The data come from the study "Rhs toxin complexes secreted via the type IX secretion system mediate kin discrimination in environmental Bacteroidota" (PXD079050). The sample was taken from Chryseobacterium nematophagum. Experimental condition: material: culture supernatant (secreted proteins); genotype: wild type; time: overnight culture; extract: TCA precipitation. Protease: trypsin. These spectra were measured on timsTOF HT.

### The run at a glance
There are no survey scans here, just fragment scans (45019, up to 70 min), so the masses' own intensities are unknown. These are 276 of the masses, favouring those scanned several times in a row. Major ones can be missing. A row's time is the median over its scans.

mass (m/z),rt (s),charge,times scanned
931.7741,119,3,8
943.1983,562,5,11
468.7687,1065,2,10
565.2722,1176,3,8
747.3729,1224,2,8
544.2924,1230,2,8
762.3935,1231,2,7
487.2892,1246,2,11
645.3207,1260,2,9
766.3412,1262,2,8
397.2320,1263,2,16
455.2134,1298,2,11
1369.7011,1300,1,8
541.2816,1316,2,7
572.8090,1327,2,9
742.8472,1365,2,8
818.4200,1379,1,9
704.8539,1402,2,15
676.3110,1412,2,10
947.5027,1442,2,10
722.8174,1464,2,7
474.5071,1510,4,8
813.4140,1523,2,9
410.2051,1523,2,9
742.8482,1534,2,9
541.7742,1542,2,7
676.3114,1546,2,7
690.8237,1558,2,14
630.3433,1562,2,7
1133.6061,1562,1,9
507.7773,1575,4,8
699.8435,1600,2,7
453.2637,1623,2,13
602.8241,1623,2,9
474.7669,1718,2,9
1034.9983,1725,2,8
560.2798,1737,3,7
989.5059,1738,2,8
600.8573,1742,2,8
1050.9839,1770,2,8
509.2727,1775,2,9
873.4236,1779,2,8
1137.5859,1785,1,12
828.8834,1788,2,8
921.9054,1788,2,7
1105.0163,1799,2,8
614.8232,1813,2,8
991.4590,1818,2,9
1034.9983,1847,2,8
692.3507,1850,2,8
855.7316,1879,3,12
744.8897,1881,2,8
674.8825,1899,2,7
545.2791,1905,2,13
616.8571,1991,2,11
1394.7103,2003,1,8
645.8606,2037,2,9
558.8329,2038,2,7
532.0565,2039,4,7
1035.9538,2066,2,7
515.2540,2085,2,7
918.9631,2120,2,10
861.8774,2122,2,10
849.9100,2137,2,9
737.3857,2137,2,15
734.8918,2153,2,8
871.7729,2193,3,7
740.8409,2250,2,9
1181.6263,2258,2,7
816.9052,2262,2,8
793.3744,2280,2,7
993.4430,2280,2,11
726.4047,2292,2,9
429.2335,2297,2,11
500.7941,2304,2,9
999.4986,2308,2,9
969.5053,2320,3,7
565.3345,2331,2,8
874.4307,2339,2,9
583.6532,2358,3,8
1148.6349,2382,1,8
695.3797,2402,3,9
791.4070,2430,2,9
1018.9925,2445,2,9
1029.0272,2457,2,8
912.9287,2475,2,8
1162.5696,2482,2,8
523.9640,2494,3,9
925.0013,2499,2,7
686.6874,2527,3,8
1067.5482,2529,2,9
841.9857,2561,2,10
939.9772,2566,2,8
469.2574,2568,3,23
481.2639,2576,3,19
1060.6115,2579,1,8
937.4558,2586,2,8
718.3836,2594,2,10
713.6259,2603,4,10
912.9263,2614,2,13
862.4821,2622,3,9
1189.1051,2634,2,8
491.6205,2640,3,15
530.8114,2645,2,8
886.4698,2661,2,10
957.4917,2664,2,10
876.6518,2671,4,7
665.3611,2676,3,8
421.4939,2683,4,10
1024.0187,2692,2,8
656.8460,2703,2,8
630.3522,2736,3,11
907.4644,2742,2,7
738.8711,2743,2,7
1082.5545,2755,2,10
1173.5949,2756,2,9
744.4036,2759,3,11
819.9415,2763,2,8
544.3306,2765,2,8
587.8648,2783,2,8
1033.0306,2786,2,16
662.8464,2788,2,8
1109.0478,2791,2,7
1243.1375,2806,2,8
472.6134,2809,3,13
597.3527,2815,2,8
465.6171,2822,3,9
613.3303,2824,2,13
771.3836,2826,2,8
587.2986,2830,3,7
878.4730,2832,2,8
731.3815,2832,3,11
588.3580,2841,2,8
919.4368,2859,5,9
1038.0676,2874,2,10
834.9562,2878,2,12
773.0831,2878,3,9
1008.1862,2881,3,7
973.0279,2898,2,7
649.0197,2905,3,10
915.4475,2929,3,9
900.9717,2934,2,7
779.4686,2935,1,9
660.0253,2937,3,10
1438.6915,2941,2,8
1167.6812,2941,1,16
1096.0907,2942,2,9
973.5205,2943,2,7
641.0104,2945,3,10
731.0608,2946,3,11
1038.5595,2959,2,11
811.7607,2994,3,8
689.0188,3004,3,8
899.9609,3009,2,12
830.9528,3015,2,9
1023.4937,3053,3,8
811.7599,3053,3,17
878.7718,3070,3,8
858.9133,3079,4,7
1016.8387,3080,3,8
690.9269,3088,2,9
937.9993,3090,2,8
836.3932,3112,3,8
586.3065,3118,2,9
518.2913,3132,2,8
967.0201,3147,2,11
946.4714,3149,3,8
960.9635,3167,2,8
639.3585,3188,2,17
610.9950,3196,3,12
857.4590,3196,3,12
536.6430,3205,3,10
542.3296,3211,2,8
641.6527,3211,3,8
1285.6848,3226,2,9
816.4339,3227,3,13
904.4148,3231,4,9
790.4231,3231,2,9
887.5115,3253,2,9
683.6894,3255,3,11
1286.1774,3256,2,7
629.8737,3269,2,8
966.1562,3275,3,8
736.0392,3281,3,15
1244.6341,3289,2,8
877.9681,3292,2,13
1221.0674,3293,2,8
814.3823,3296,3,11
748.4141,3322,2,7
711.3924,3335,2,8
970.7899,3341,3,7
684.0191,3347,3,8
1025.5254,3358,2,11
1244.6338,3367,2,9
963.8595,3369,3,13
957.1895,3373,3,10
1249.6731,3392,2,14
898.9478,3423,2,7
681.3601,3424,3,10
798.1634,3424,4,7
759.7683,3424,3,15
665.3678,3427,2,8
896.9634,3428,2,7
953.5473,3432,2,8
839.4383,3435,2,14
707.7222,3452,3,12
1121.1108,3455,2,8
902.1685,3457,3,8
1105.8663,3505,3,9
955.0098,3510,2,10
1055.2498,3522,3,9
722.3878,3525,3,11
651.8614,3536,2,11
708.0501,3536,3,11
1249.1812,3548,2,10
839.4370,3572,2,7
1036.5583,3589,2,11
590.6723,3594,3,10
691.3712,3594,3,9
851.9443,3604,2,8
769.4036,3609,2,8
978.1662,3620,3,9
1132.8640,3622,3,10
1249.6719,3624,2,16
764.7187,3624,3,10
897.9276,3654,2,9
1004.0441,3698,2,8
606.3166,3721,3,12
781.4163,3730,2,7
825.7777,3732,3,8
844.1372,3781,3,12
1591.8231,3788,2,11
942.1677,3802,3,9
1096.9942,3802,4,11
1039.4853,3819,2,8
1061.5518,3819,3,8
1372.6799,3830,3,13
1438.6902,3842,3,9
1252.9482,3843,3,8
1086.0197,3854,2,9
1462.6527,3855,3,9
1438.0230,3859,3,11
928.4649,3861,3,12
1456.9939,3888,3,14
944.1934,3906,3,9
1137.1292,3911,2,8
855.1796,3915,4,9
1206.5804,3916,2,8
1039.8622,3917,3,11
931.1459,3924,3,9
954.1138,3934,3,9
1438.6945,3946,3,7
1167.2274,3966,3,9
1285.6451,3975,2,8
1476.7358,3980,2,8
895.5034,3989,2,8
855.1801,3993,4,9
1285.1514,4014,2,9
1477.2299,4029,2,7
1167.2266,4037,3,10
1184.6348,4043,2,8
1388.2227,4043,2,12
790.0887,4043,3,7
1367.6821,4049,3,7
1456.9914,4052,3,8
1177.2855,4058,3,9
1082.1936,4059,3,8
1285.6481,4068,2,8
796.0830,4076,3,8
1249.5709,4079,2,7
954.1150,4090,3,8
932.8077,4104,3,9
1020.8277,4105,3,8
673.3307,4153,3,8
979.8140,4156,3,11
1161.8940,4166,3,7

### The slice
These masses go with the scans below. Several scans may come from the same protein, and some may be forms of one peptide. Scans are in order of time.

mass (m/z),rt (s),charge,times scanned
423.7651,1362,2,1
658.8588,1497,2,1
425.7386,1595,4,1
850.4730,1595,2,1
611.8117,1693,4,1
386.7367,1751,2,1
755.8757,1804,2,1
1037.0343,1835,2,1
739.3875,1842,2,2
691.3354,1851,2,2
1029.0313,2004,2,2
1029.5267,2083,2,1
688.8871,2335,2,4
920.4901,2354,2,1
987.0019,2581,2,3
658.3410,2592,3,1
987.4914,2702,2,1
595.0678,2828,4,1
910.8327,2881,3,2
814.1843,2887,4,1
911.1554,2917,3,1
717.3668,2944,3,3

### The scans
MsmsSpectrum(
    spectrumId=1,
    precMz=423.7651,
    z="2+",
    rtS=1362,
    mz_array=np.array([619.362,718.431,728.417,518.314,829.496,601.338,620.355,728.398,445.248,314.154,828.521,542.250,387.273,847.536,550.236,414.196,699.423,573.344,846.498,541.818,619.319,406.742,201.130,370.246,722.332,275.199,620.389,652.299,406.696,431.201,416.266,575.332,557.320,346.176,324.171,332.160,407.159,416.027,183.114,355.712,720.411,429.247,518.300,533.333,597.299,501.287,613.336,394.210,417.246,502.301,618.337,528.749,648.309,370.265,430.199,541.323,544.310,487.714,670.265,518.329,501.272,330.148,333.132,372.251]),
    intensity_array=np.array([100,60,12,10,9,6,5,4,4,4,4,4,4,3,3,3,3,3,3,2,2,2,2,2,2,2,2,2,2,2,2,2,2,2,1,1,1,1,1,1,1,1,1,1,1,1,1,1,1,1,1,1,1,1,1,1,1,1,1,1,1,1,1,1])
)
Ion assignments: y3-NH3 (370.246), y3 (387.273), VTML internal (445.248), y4-NH3 (501.287), y4 (518.314), b5 (573.344), y5 (619.362), y6 (718.431)
Top hit: KVTMLVR (confidence 0.98)
Source protein: Thioredoxin reductase (trxB, A0A3M7TGU9)

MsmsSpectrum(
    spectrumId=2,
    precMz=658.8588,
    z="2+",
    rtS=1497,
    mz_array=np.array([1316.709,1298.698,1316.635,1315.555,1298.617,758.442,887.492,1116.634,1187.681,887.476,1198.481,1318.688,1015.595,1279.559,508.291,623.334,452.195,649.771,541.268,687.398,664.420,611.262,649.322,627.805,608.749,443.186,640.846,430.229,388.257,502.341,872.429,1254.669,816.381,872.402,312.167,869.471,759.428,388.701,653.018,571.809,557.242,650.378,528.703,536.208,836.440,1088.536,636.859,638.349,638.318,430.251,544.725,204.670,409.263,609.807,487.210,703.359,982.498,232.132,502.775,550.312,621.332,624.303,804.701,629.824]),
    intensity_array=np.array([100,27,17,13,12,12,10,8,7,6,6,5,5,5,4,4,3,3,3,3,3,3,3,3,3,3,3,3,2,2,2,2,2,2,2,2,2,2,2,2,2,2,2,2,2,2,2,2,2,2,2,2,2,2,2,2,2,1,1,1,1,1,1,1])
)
Ion assignments: y4 (388.257), b4 (430.229), y10++ (508.291), b5-H2O (541.268), y11-NH3++ (550.312), y7 (687.398), y8 (758.442), b8 (816.381), y9-H2O (869.471), y9 (887.476), b10-H2O (982.498), y10 (1015.595), y11 (1116.634), y12 (1187.681), parent (1316.709)
Top hit: Q[Deamidated]ATKEAGEIAGLK (confidence 0.98)
Source protein: Chaperone protein DnaK (dnaK, A0A3M7LBM4)

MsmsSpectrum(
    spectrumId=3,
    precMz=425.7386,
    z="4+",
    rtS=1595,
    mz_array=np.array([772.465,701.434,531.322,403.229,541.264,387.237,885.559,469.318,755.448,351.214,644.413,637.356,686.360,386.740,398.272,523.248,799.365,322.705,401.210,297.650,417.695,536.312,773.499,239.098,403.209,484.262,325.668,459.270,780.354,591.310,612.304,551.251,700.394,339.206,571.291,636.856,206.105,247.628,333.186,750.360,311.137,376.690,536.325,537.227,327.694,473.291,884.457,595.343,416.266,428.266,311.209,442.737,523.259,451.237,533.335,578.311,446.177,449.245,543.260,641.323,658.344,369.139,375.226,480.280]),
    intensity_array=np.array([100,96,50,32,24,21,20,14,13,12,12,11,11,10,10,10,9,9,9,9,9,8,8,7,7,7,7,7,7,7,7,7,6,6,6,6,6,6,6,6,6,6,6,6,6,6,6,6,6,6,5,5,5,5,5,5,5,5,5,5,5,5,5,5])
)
Ion assignments: y5++ (322.705), y6++ (351.214), y7++ (386.740), y3 (403.229), y4 (531.322), y10++ (536.312), b5-NH3 (541.264), b6-NH3 (612.304), y5 (644.413), b7 (686.360), y13++ (700.394), y6 (701.434), y7-NH3 (755.448), y7 (772.465), y8 (885.559)
Top hit: QATKEAGEIAGLKVER (confidence 0.99)
Source protein: Chaperone protein DnaK (dnaK, A0A3M7LBM4)

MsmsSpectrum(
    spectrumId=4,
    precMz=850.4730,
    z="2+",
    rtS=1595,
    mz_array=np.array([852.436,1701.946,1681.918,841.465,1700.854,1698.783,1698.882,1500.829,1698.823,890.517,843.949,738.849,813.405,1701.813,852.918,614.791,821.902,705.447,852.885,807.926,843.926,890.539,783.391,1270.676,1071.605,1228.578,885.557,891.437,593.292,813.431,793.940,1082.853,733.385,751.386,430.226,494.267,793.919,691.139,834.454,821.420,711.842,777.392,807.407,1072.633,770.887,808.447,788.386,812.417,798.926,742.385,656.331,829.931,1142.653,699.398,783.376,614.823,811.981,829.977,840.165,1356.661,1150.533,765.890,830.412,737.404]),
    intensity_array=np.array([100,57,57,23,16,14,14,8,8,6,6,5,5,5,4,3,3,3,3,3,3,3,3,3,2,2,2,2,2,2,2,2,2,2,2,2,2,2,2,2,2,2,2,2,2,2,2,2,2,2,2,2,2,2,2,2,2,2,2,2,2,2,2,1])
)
Ion assignments: parent-H2O++ (841.465), y8 (885.557), y10 (1071.605), y11 (1142.653), y14 (1500.829)
Top hit: QATKEAGEIAGLKVER (confidence 0.90)
Source protein: Chaperone protein DnaK (dnaK, A0A3M7LBM4)

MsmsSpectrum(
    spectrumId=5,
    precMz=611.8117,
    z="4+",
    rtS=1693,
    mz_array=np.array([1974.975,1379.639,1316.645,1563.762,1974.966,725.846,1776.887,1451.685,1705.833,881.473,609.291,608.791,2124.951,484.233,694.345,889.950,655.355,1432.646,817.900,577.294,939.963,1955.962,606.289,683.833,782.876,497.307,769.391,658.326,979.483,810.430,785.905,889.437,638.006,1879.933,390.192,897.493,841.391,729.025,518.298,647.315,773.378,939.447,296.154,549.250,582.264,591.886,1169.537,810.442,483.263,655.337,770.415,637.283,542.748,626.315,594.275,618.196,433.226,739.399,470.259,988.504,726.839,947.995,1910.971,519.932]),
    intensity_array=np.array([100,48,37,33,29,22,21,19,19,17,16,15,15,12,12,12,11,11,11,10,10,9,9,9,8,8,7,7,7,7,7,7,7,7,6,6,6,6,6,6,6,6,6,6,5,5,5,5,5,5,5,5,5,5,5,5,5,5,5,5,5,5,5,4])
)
Ion assignments: y3 (390.192), b4 (470.259), y12+++ (484.233), y4 (518.298), y10++ (608.791), y10++ M+1 (609.291), y5 (655.355), y12++ (725.846), b7 (739.399), y6 (769.391), y13-H2O++ (773.378), y14-CH4SO++ (785.905), b8 (810.430), y14++ (817.900), b9 (881.473), y7 (897.493), y17++ (939.447), y18-NH3++ (979.483), y11 (1379.639), y12-H2O (1432.646), y13 (1563.762), y15 (1705.833), y16 (1776.887), y18-CH4SO (1910.971), y18 (1974.966)
Top hit: IINEPTAAALAYGM[Oxidation]DKNHKDQK (confidence 0.99)
Source protein: Chaperone protein DnaK (dnaK, A0A3M7LBM4)

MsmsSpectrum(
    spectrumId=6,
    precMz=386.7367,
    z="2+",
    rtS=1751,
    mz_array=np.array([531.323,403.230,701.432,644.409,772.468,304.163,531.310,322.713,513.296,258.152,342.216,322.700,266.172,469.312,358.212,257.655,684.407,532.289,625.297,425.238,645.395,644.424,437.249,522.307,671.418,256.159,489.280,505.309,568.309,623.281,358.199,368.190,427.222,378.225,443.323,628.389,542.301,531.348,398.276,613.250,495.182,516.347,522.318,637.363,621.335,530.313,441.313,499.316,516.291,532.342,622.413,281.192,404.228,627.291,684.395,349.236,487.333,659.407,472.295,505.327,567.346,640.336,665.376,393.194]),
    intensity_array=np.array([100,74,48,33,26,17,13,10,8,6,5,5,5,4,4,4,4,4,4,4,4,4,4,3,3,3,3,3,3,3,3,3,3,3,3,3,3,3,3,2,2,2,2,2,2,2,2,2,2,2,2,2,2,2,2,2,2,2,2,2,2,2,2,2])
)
Compared with scan 3, the neutral mass is about 927.47 Da lighter. Shared peaks include scan 3's y3, y4, y5, y5++ and y6.
Ion assignments: y4-NH3++ (257.655), y2 (304.163), y5++ (322.713), y6-H2O++ (342.216), parent-NH3++ (378.225), GLKV internal (398.276), y3 (403.230), b5 (469.312), y4 (531.323), y5 (644.409), y6-NH3 (684.407), y6 (701.432), parent (772.468)
Top hit: AGLKVER (confidence 0.98)
Source protein: Chaperone protein DnaK (dnaK, A0A3M7LBM4)

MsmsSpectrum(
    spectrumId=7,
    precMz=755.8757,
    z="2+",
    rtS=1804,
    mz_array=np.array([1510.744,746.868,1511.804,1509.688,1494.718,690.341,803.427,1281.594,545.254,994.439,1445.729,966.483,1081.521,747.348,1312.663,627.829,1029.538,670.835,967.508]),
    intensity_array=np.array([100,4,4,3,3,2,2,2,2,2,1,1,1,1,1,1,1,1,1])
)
Ion assignments: b5 (545.254), y6 (690.341), parent-H2O++ (746.868), parent-NH3++ (747.348), y7 (803.427), y8 (966.483), y9 (1081.521), y11 (1281.594), parent (1510.744)
Top hit: KTAEDYLGQ[Deamidated]EVTR (confidence 0.85); else none of these (confidence 0.15)
Source protein: Chaperone protein DnaK (dnaK, A0A3M7LBM4)

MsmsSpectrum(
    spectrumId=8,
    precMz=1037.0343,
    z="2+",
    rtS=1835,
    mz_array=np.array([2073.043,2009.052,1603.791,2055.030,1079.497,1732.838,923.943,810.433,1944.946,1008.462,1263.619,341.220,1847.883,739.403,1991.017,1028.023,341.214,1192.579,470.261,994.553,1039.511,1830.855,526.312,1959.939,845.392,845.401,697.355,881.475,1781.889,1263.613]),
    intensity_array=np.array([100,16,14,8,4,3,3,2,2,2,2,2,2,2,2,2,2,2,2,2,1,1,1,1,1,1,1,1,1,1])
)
Against scan 5, the neutral mass is about 371.16 Da lighter. Shared peaks include scan 5's b4, b7, b8 and b9. Moved by the same mass: scan 5's y11 to 1008.462 (y8 here), y13 to 1192.579 (y10 here), y18 to 1603.791 (y15 here).
Ion assignments: b3 (341.220), b4 (470.261), y4 (526.312), b7 (739.403), b8 (810.433), y7 (845.392), b9 (881.475), y17++ (923.943), b10 (994.553), y8 (1008.462), parent-H2O++ (1028.023), y9 (1079.497), y10 (1192.579), y11 (1263.613), y15 (1603.791), y16 (1732.838), y18 (1959.939), parent (2073.043)
Top hit: IINEPTAAALAYGM[Oxidation]DKNHK (confidence 0.99)
Source protein: Chaperone protein DnaK (dnaK, A0A3M7LBM4)

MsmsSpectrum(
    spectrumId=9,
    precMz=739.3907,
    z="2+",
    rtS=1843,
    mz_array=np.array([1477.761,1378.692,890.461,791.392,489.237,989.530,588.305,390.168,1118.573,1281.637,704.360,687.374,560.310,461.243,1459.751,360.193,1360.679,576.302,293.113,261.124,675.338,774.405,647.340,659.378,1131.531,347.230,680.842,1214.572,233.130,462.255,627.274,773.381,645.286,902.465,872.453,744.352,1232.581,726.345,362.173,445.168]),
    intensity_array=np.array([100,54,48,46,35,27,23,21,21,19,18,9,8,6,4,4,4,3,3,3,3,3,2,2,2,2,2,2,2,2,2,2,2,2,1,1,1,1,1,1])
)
Ion assignments: PY-CO internal (233.130), PY internal (261.124), YE internal (293.113), y3 (347.230), b3 (360.193), PYE internal (390.168), a4 (461.243), y4 (462.255), b4 (489.237), a5 (560.310), y5 (576.302), b5 (588.305), y6 (647.340), a6 (659.378), PYEVVS internal (675.338), y13-H2O++ (680.842), b6 (687.374), y7 (704.360), y8-H2O (773.381), b7 (774.405), y8 (791.392), y9-H2O (872.453), y9 (890.461), b9 (902.465), y10 (989.530), y11 (1118.573), b11 (1131.531), b12-H2O (1214.572), b12 (1232.581), y12 (1281.637), y13-H2O (1360.679), y13 (1378.692), parent (1477.761)
Top hit: VPYEVVSGANDTVK (confidence 0.90)
Source protein: Chaperone protein DnaK (dnaK, A0A3M7LBM4)

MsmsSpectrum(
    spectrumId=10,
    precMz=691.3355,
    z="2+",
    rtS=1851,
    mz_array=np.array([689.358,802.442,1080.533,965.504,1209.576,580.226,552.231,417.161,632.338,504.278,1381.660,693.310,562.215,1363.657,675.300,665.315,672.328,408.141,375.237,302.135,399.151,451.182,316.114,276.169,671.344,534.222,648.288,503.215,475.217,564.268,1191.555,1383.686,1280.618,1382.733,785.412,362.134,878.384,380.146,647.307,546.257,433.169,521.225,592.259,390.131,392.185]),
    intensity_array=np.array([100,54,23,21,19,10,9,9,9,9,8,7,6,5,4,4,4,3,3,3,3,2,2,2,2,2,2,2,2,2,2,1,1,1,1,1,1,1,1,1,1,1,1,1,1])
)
Ion assignments: y2 (276.169), b3 (302.135), AED internal (316.114), y3 (375.237), EDY-H2O internal (390.131), DYL internal (392.185), b4-H2O (399.151), EDY internal (408.141), b4 (417.161), y4 (504.278), EDYL internal (521.225), a5 (552.231), b5-H2O (562.215), b5 (580.226), y5 (632.338), a6 (665.315), y6-H2O (671.344), y6-NH3 (672.328), b6-H2O (675.300), y6 (689.358), b6 (693.310), y7-NH3 (785.412), y7 (802.442), b8 (878.384), y8 (965.504), y9 (1080.533), y10-H2O (1191.555), y10 (1209.576), y11 (1280.618), parent (1381.660)
Top hit: TAEDYLGQEVTR (confidence 0.99)
Source protein: Chaperone protein DnaK (dnaK, A0A3M7LBM4)

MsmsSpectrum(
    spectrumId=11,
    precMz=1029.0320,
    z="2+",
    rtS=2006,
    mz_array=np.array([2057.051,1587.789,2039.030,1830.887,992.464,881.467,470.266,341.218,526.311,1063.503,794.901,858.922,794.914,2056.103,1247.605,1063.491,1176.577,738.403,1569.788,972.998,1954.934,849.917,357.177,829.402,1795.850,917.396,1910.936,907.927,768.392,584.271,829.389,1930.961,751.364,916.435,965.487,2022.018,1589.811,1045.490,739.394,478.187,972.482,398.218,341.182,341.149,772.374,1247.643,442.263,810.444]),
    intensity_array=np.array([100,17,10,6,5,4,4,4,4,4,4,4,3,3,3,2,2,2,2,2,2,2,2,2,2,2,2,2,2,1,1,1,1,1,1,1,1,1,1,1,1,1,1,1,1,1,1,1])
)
Relative to scan 8, this peptide measures about 16.00 Da lighter. The peaks in common include scan 8's b3, b4, b7, b8, b9 and y4. Moved by the same mass: that scan's y7 to 829.402, y8 to 992.464, y9 to 1063.503, y10 to 1176.577, y11 to 1247.605.
Ion assignments: PTAA internal (341.182), b3 (341.218), INE internal (357.177), y3 (398.218), a4 (442.263), b4 (470.266), y4 (526.311), b7 (739.394), y6 (772.374), b8 (810.444), y7 (829.402), y16-H2O++ (849.917), y16++ (858.922), b9 (881.467), y18++ (972.482), y8 (992.464), y9-H2O (1045.490), y9 (1063.503), y10 (1176.577), y11 (1247.605), y15-H2O (1569.788), y15 (1587.789), y17 (1830.887), b18 (1910.936), parent (2057.051)
Top hit: IINEPTAAALAYGMDKNHK (confidence 0.99)
Source protein: Chaperone protein DnaK (dnaK, A0A3M7LBM4)

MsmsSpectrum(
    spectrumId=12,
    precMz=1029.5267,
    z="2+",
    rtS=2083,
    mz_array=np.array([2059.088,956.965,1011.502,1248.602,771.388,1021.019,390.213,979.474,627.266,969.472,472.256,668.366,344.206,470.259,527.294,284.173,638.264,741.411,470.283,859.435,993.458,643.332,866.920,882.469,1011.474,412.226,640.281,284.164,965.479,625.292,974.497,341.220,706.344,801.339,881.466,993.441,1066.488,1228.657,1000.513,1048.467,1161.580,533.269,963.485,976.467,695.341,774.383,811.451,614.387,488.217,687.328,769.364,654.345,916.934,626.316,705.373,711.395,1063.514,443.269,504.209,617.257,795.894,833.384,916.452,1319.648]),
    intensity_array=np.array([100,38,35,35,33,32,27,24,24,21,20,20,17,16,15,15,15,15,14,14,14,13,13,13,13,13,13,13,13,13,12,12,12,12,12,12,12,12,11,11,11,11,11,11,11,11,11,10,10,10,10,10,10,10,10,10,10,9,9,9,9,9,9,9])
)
Against scan 11, the neutral mass is about 0.99 Da heavier. Recurring here: that scan's b3, b4 and b9. Shifted by that mass: that scan's y4 to 527.294, y8 to 993.441, y11 to 1248.602.
Ion assignments: y2 (284.173), b3 (341.220), b4 (470.259), y4 (527.294), y5-NH3 (625.292), b6 (668.366), y13-NH3++ (687.328), b9 (881.466), y17++ (916.452), y8 (993.441), parent-NH3++ (1021.019), b12 (1228.657), y11 (1248.602), y12 (1319.648)
Top hit: IINEPTAAALAYGMDKN[Deamidated]HK (confidence 0.95)
Source protein: Chaperone protein DnaK (dnaK, A0A3M7LBM4)

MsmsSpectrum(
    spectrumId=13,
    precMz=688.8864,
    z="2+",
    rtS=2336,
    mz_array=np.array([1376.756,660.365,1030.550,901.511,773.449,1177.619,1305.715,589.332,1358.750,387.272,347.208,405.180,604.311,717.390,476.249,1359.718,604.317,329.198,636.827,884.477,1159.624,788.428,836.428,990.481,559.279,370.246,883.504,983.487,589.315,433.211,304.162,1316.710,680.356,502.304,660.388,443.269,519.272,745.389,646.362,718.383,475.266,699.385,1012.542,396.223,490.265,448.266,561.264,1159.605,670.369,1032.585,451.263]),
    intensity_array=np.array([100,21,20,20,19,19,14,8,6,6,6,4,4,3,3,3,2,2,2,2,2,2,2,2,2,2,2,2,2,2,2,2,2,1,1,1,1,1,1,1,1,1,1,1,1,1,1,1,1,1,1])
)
Ion assignments: b3-H2O (329.198), b3 (347.208), y3-NH3 (370.246), y3 (387.272), FEQ internal (405.180), y8++ (451.263), b4 (476.249), y4 (502.304), y10++ (589.315), y5 (589.332), b5 (604.311), y6 (660.365), parent-NH3++ (680.356), b6-H2O (699.385), b6 (717.390), y7 (773.449), b7 (788.428), y8-H2O (883.504), y8-NH3 (884.477), y8 (901.511), b9 (990.481), y9-H2O (1012.542), y9 (1030.550), y10-H2O (1159.605), y10 (1177.619), y11 (1305.715), parent (1376.756)
Top hit: AKFEQLASDLVR (confidence 0.99)
Source protein: Chaperone protein DnaK (dnaK, A0A3M7LBM4)

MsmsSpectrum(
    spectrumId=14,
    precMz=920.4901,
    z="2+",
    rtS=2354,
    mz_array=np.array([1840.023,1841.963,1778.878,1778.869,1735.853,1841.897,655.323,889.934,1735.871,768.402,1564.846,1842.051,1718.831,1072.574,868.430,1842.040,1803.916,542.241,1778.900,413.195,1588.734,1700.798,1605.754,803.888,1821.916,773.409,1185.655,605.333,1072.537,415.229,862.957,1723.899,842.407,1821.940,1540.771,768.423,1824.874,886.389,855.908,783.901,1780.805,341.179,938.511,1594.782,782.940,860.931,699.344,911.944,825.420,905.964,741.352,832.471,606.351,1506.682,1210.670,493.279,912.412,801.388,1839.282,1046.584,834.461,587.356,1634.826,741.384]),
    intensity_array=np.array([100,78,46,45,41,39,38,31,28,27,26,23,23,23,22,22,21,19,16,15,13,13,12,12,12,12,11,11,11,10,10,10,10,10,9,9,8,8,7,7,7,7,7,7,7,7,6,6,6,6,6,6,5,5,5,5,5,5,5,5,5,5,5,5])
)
Ion assignments: b3 (413.195), b4 (542.241), y5 (587.356), b5 (655.323), b13++ (741.352), b6 (768.402), y7 (773.409), b7 (825.420), b8 (938.511), y10 (1072.574), y11 (1185.655), y14 (1564.846), b14 (1594.782)
Top hit: FQHELIGIEGENNLVK (confidence 0.99)
Source protein: Thioredoxin reductase (trxB, A0A3M7TGU9)

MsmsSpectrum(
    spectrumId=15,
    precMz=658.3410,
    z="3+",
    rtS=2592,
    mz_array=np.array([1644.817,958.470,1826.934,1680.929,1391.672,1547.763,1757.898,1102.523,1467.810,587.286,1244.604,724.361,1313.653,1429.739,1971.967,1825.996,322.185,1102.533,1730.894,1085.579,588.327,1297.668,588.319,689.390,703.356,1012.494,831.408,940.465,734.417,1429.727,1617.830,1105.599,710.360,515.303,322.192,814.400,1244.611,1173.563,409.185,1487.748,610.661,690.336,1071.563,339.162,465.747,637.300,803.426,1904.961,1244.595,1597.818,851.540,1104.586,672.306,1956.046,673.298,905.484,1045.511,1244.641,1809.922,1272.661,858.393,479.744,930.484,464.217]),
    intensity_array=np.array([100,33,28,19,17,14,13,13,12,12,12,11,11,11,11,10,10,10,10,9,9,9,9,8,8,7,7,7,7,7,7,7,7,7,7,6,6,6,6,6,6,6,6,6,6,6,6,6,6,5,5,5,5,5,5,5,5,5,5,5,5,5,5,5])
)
Ion assignments: y7++ (465.747), y10++ (587.286), y4 (588.327), y5 (703.356), y6-NH3 (814.400), y6 (831.408), y7 (930.484), y8 (1045.511), y9 (1102.523), y10 (1173.563), y11 (1244.604), y12 (1391.672), y14 (1547.763), b16-H2O (1617.830), y15 (1644.817), y16 (1757.898)
Top hit: TNLPGVFAAGDVQDHIYR (confidence 0.99)
Source protein: Thioredoxin reductase (trxB, A0A3M7TGU9)

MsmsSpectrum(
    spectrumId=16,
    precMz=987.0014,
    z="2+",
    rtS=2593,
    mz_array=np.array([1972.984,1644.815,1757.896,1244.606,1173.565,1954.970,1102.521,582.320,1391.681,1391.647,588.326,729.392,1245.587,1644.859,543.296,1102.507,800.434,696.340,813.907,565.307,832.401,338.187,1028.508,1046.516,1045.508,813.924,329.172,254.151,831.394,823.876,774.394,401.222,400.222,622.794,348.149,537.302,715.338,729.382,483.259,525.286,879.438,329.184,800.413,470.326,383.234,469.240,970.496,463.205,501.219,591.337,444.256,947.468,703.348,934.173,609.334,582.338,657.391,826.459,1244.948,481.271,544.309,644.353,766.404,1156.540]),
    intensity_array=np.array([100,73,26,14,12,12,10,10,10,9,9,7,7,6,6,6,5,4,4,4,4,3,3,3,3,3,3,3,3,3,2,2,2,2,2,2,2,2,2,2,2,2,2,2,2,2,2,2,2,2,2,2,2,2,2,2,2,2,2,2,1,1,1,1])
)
Same neutral mass as scan 15, in a different charge state and at about the same time. The peaks in common include that scan's y5, y8, y9, y10, y11, y12, y15 and y16.
Ion assignments: PGV internal (254.151), b3 (329.184), y2 (338.187), PGVF internal (401.222), b5 (483.259), PGVFAA internal (543.296), b6-NH3 (565.307), b6 (582.320), y4 (588.326), y11++ (622.794), y12++ (696.340), y5 (703.348), b7 (729.392), y14++ (774.394), b8 (800.434), y15-H2O++ (813.907), y16++ (879.438), y8 (1045.508), y8 M+1 (1046.516), y9 (1102.521), y10-NH3 (1156.540), y10 (1173.565), y11 (1244.606), y12 (1391.681), y15 (1644.815), y16 (1757.896), parent (1972.984)
Top hit: TNLPGVFAAGDVQDHIYR (confidence 0.99)
Source protein: Thioredoxin reductase (trxB, A0A3M7TGU9)

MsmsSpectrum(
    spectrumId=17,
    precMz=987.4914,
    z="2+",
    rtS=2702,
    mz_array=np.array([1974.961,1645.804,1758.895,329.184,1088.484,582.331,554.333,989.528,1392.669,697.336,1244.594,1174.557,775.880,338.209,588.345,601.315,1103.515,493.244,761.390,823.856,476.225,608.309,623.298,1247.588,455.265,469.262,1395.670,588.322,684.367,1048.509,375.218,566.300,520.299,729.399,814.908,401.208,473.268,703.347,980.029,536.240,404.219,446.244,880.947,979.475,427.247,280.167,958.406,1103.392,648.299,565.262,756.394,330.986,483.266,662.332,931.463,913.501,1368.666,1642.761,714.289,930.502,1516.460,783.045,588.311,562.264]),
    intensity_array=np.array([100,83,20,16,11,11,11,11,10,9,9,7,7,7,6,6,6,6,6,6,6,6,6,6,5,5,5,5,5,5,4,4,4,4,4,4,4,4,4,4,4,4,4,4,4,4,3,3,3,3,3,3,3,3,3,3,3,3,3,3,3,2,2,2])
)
Relative to scan 15, this peptide measures about 0.97 Da heavier. Shared peaks include that scan's y4 and y5. Moved by the same mass: that scan's y7 to 931.463, y9 to 1103.515, y12 to 1392.669, y15 to 1645.804, y16 to 1758.895.
Ion assignments: b3 (329.184), a5 (455.265), b5 (483.266), a6 (554.333), b6 (582.331), y4 (588.322), y11++ (623.298), y5 (703.347), b7 (729.399), y15-NH3++ (814.908), y7 (931.463), y9 (1103.515), y10 (1174.557), b14-H2O (1368.666), y12 (1392.669), y15 (1645.804), y16 (1758.895)
Top hit: TNLPGVFAAGDVQ[Deamidated]DHIYR (confidence 0.98)
Source protein: Thioredoxin reductase (trxB, A0A3M7TGU9)

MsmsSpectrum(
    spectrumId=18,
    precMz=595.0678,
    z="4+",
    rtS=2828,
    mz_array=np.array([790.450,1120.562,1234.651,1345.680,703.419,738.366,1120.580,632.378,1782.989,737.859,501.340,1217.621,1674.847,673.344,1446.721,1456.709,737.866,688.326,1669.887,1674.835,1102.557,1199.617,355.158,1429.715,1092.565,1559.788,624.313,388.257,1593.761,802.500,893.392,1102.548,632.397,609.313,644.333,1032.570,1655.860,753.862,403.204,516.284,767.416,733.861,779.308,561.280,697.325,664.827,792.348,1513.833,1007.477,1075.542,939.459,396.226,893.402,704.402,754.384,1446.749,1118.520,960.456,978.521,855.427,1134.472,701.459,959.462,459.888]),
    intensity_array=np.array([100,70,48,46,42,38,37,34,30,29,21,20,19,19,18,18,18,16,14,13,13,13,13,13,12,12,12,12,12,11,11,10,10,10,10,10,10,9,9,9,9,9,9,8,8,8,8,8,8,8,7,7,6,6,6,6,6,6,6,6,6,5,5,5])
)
Ion assignments: y3 (388.257), ISAM internal (403.204), y4 (501.340), b10++ (609.313), y5 (632.378), b11-NH3++ (664.827), b11++ (673.344), y6 (703.419), b12++ (737.859), b12++ M+1 (738.366), y7 (790.450), y9 (1032.570), y18++ (1075.542), a9 (1092.565), b9-H2O (1102.557), b9 (1120.562), b10-H2O (1199.617), b10 (1217.621), b11 (1345.680), b12-H2O (1456.709), b14 (1674.835)
Top hit: VKIDDREYTPQEISAMILQK (confidence 0.99)
Source protein: Chaperone protein DnaK (dnaK, A0A3M7LBM4)

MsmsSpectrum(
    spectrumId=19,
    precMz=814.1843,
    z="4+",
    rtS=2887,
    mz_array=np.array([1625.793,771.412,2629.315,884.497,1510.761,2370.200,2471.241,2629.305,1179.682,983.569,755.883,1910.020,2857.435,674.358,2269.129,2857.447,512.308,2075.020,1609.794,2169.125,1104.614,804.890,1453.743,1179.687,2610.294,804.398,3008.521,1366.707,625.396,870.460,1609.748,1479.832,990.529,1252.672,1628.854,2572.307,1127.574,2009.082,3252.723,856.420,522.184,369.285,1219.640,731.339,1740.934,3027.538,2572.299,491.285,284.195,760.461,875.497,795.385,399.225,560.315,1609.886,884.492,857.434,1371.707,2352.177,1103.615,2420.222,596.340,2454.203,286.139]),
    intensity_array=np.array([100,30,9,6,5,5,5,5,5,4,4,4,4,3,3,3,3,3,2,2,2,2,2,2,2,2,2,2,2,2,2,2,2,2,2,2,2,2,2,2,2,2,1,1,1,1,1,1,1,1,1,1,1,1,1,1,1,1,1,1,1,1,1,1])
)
Ion assignments: b3 (284.195), GID internal (286.139), IGID internal (399.225), b5 (512.308), y5 (560.315), b6 (625.396), y6 (674.358), y7 (771.412), y16++ (870.460), b9 (884.497), y9 (983.569), b22-NH3++ (1127.574), y11 (1179.682), y26++ (1371.707), y14 (1479.832), y18 (1910.020), y19 (2009.082), b20 (2075.020), y20 (2169.125), b23-H2O (2352.177), b23 (2370.200), y23-NH3 (2454.203), y23 (2471.241), y24 (2572.299), y25 (2629.305), y27 (2857.435), y29 (3027.538)
Top hit: IIGIDLGTTNSC[Carbamidomethyl]VAVMEGKDPVVIPNAEGKR (confidence 0.99)
Source protein: Chaperone protein DnaK (dnaK, A0A3M7LBM4)

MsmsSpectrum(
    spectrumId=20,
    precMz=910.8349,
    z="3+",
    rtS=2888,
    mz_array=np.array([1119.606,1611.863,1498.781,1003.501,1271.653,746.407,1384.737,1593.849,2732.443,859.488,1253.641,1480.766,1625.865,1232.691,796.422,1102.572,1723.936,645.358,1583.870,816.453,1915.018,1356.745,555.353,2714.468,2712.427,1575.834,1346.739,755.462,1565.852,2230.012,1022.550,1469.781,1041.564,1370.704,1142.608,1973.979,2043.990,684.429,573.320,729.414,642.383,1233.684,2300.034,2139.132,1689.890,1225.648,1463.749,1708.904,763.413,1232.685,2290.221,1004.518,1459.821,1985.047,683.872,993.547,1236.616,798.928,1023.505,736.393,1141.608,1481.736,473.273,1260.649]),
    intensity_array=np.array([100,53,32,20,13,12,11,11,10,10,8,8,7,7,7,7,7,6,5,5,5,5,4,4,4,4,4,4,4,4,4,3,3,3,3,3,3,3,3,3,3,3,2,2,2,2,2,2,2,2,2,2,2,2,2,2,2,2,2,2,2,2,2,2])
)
Ion assignments: y5 (473.273), b5 (555.353), b6 (642.383), y7 (645.358), b13-H2O++ (683.872), b7 (729.414), y8 (746.407), b8 (816.453), y9 (859.488), y10 (1022.550), b10 (1041.564), y11-NH3 (1102.572), y11 (1119.606), b11 (1142.608), y12 (1232.691), b12-H2O (1253.641), b12 (1271.653), y13 (1346.739), a13 (1356.745), b13 (1384.737), y14 (1459.821), b14-H2O (1480.766), b14-NH3 (1481.736), b14 (1498.781), a15 (1583.870), b15-H2O (1593.849), b15 (1611.863), b16 (1708.904), y18 (1915.018), b18 (1985.047), b20-H2O (2139.132)
Top hit: AKIELSSSPQTEINLPYITATATGPK (confidence 0.99)
Source protein: Chaperone protein DnaK (dnaK, A0A3M7LBM4)

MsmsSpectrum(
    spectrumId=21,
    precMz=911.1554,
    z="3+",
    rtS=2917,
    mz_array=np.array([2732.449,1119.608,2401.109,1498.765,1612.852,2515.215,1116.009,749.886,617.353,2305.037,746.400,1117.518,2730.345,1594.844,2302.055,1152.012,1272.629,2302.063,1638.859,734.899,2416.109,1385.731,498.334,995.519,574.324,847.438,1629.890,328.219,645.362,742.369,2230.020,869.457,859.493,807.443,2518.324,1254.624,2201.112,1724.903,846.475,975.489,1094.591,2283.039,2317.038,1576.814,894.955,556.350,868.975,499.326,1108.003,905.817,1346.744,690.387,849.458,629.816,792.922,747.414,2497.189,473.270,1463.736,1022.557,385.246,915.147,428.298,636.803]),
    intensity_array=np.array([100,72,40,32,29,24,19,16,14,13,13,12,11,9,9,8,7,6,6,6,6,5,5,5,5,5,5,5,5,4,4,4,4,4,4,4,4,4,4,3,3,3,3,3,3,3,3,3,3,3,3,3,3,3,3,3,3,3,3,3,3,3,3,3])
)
Compared with scan 20, this peptide measures about 0.96 Da heavier. The peaks in common include scan 20's y5, y7, y8, y9, y10, y11 and y13. Shifted by that mass: that scan's b12 to 1272.629, b15 to 1612.852.
Ion assignments: y5 (473.270), y6 (574.324), y7 (645.362), y8 (746.400), y9 (859.493), y10 (1022.557), y11 (1119.608), b12-H2O (1254.624), b12 (1272.629), y13 (1346.744), b13 (1385.731), b15-H2O (1594.844), b15 (1612.852)
Top hit: AKIELSSSPQ[Deamidated]TEINLPYITATATGPK (confidence 0.75); else none of these (confidence 0.25)
Source protein: Chaperone protein DnaK (dnaK, A0A3M7LBM4), if the peptide is right

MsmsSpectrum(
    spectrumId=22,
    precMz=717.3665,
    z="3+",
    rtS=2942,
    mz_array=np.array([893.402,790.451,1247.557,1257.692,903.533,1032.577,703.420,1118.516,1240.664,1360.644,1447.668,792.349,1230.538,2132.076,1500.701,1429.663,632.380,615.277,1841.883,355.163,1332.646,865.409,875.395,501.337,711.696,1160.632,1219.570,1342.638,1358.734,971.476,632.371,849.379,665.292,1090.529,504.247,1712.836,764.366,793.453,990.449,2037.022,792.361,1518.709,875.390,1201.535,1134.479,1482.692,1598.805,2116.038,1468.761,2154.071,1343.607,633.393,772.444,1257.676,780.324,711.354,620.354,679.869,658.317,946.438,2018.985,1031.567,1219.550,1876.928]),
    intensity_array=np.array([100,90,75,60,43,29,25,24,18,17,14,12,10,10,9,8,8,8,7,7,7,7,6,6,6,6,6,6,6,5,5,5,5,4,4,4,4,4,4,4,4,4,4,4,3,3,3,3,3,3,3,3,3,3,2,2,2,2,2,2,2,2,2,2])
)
Against scan 18, the neutral mass is about 227.16 Da lighter. Recurring here: that scan's y4, y5, y6, y7 and y9. Moved by the same mass: scan 18's b9 to 893.402 (b7 here), b10 to 990.449 (b8 here), b11 to 1118.516 (b9 here), b14 to 1447.668 (b12 here).
Ion assignments: PQE internal (355.163), y4 (501.337), b10-H2O++ (615.277), y11-H2O++ (620.354), y5 (632.380), y12++ (679.869), y6 (703.420), parent-H2O+++ (711.354), parent-NH3+++ (711.696), y7-H2O (772.444), y7 (790.451), b6 (792.349), a7 (865.409), b7-H2O (875.390), b7 (893.402), y8 (903.533), b8 (990.449), y9 (1032.577), b9 (1118.516), y10 (1160.632), b10-NH3 (1230.538), y11-NH3 (1240.664), b10 (1247.557), y11 (1257.692), a11 (1332.646), b11-H2O (1342.638), b11-NH3 (1343.607), y12 (1358.734), b11 (1360.644), b12-H2O (1429.663), b12 (1447.668), b13-H2O (1500.701), b13 (1518.709), y17-H2O (2018.985), y17 (2037.022)
Top hit: IDDREYTPQEISAMILQK (confidence 0.99)
Source protein: Chaperone protein DnaK (dnaK, A0A3M7LBM4)

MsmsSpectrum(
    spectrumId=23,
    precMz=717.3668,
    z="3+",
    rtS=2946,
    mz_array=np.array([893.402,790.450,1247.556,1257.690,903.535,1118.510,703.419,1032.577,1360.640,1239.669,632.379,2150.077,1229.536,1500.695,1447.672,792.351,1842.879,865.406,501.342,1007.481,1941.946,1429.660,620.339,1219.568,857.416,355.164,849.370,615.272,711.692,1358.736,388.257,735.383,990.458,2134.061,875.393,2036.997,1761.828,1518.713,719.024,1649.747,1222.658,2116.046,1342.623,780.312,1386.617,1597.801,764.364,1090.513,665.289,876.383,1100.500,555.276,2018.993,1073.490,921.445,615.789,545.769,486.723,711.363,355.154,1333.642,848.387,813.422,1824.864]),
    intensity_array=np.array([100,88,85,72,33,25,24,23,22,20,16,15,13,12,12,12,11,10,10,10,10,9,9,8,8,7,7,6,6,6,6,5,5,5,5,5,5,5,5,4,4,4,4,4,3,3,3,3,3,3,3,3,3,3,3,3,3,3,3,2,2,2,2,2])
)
The same precursor as scan 22 and at about the same time. The peaks in common include that scan's y5, y6, y7, y8, y9, y11, y12 and y17.
Ion assignments: PQE internal (355.164), y3 (388.257), b8-H2O++ (486.723), y4 (501.342), PQEIS internal (555.276), b10-H2O++ (615.272), y11-H2O++ (620.339), y5 (632.379), y6 (703.419), parent-H2O+++ (711.363), parent-NH3+++ (711.692), y7 (790.450), b6 (792.351), a7 (865.406), b7-H2O (875.393), b7 (893.402), y8 (903.535), b8 (990.458), y9 (1032.577), a9 (1090.513), b9-H2O (1100.500), b9 (1118.510), a10 (1219.568), b10-H2O (1229.536), y11-H2O (1239.669), b10 (1247.556), y11 (1257.690), b11-H2O (1342.623), y12 (1358.736), b11 (1360.640), b12-H2O (1429.660), b12 (1447.672), b13-H2O (1500.695), b13 (1518.713), b14 (1649.747), y17-H2O (2018.993), y17 (2036.997), parent (2150.077)
Top hit: IDDREYTPQEISAMILQK (confidence 0.99)
Source protein: Chaperone protein DnaK (dnaK, A0A3M7LBM4)

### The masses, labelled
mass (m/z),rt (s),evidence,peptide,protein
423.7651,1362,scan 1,KVTMLVR,trxB
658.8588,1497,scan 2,Q[Deamidated]ATKEAGEIAGLK,dnaK
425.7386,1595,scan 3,QATKEAGEIAGLKVER,dnaK
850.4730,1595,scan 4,QATKEAGEIAGLKVER,dnaK
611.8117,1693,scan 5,IINEPTAAALAYGM[Oxidation]DKNHKDQK,dnaK
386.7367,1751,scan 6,AGLKVER,dnaK
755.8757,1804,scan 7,KTAEDYLGQ[Deamidated]EVTR,dnaK
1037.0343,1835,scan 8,IINEPTAAALAYGM[Oxidation]DKNHK,dnaK
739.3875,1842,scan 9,VPYEVVSGANDTVK,dnaK
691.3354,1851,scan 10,TAEDYLGQEVTR,dnaK
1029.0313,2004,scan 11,IINEPTAAALAYGMDKNHK,dnaK
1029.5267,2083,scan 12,IINEPTAAALAYGMDKN[Deamidated]HK,dnaK
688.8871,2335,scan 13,AKFEQLASDLVR,dnaK
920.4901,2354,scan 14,FQHELIGIEGENNLVK,trxB
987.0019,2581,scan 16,TNLPGVFAAGDVQDHIYR,trxB
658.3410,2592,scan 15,TNLPGVFAAGDVQDHIYR,trxB
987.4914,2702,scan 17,TNLPGVFAAGDVQ[Deamidated]DHIYR,trxB
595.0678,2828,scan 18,VKIDDREYTPQEISAMILQK,dnaK
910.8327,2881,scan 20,AKIELSSSPQTEINLPYITATATGPK,dnaK
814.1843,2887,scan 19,IIGIDLGTTNSC[Carbamidomethyl]VAVMEGKDPVVIPNAEGKR,dnaK
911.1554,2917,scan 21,AKIELSSSPQ[Deamidated]TEINLPYITATATGPK (uncertain),"dnaK, if the peptide is right"
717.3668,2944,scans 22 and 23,IDDREYTPQEISAMILQK,dnaK

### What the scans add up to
- Scans 1, 14, 15, 16 and 17: 3 peptides of Thioredoxin reductase (trxB, A0A3M7TGU9). These scans cover residues 173-179, 203-218 and 272-289 of its 313 residues.
- Scans 2, 3, 4, 5, 6, 7, 8, 9, 10, 11, 12, 13, 18, 19, 20, 22 and 23: 13 peptides of Chaperone protein DnaK (dnaK, A0A3M7LBM4). These scans cover residues 4-34, 87-120, 123-135, 150-187, 263-288 and 297-308 of its 630 residues. Scan 21 may belong here too.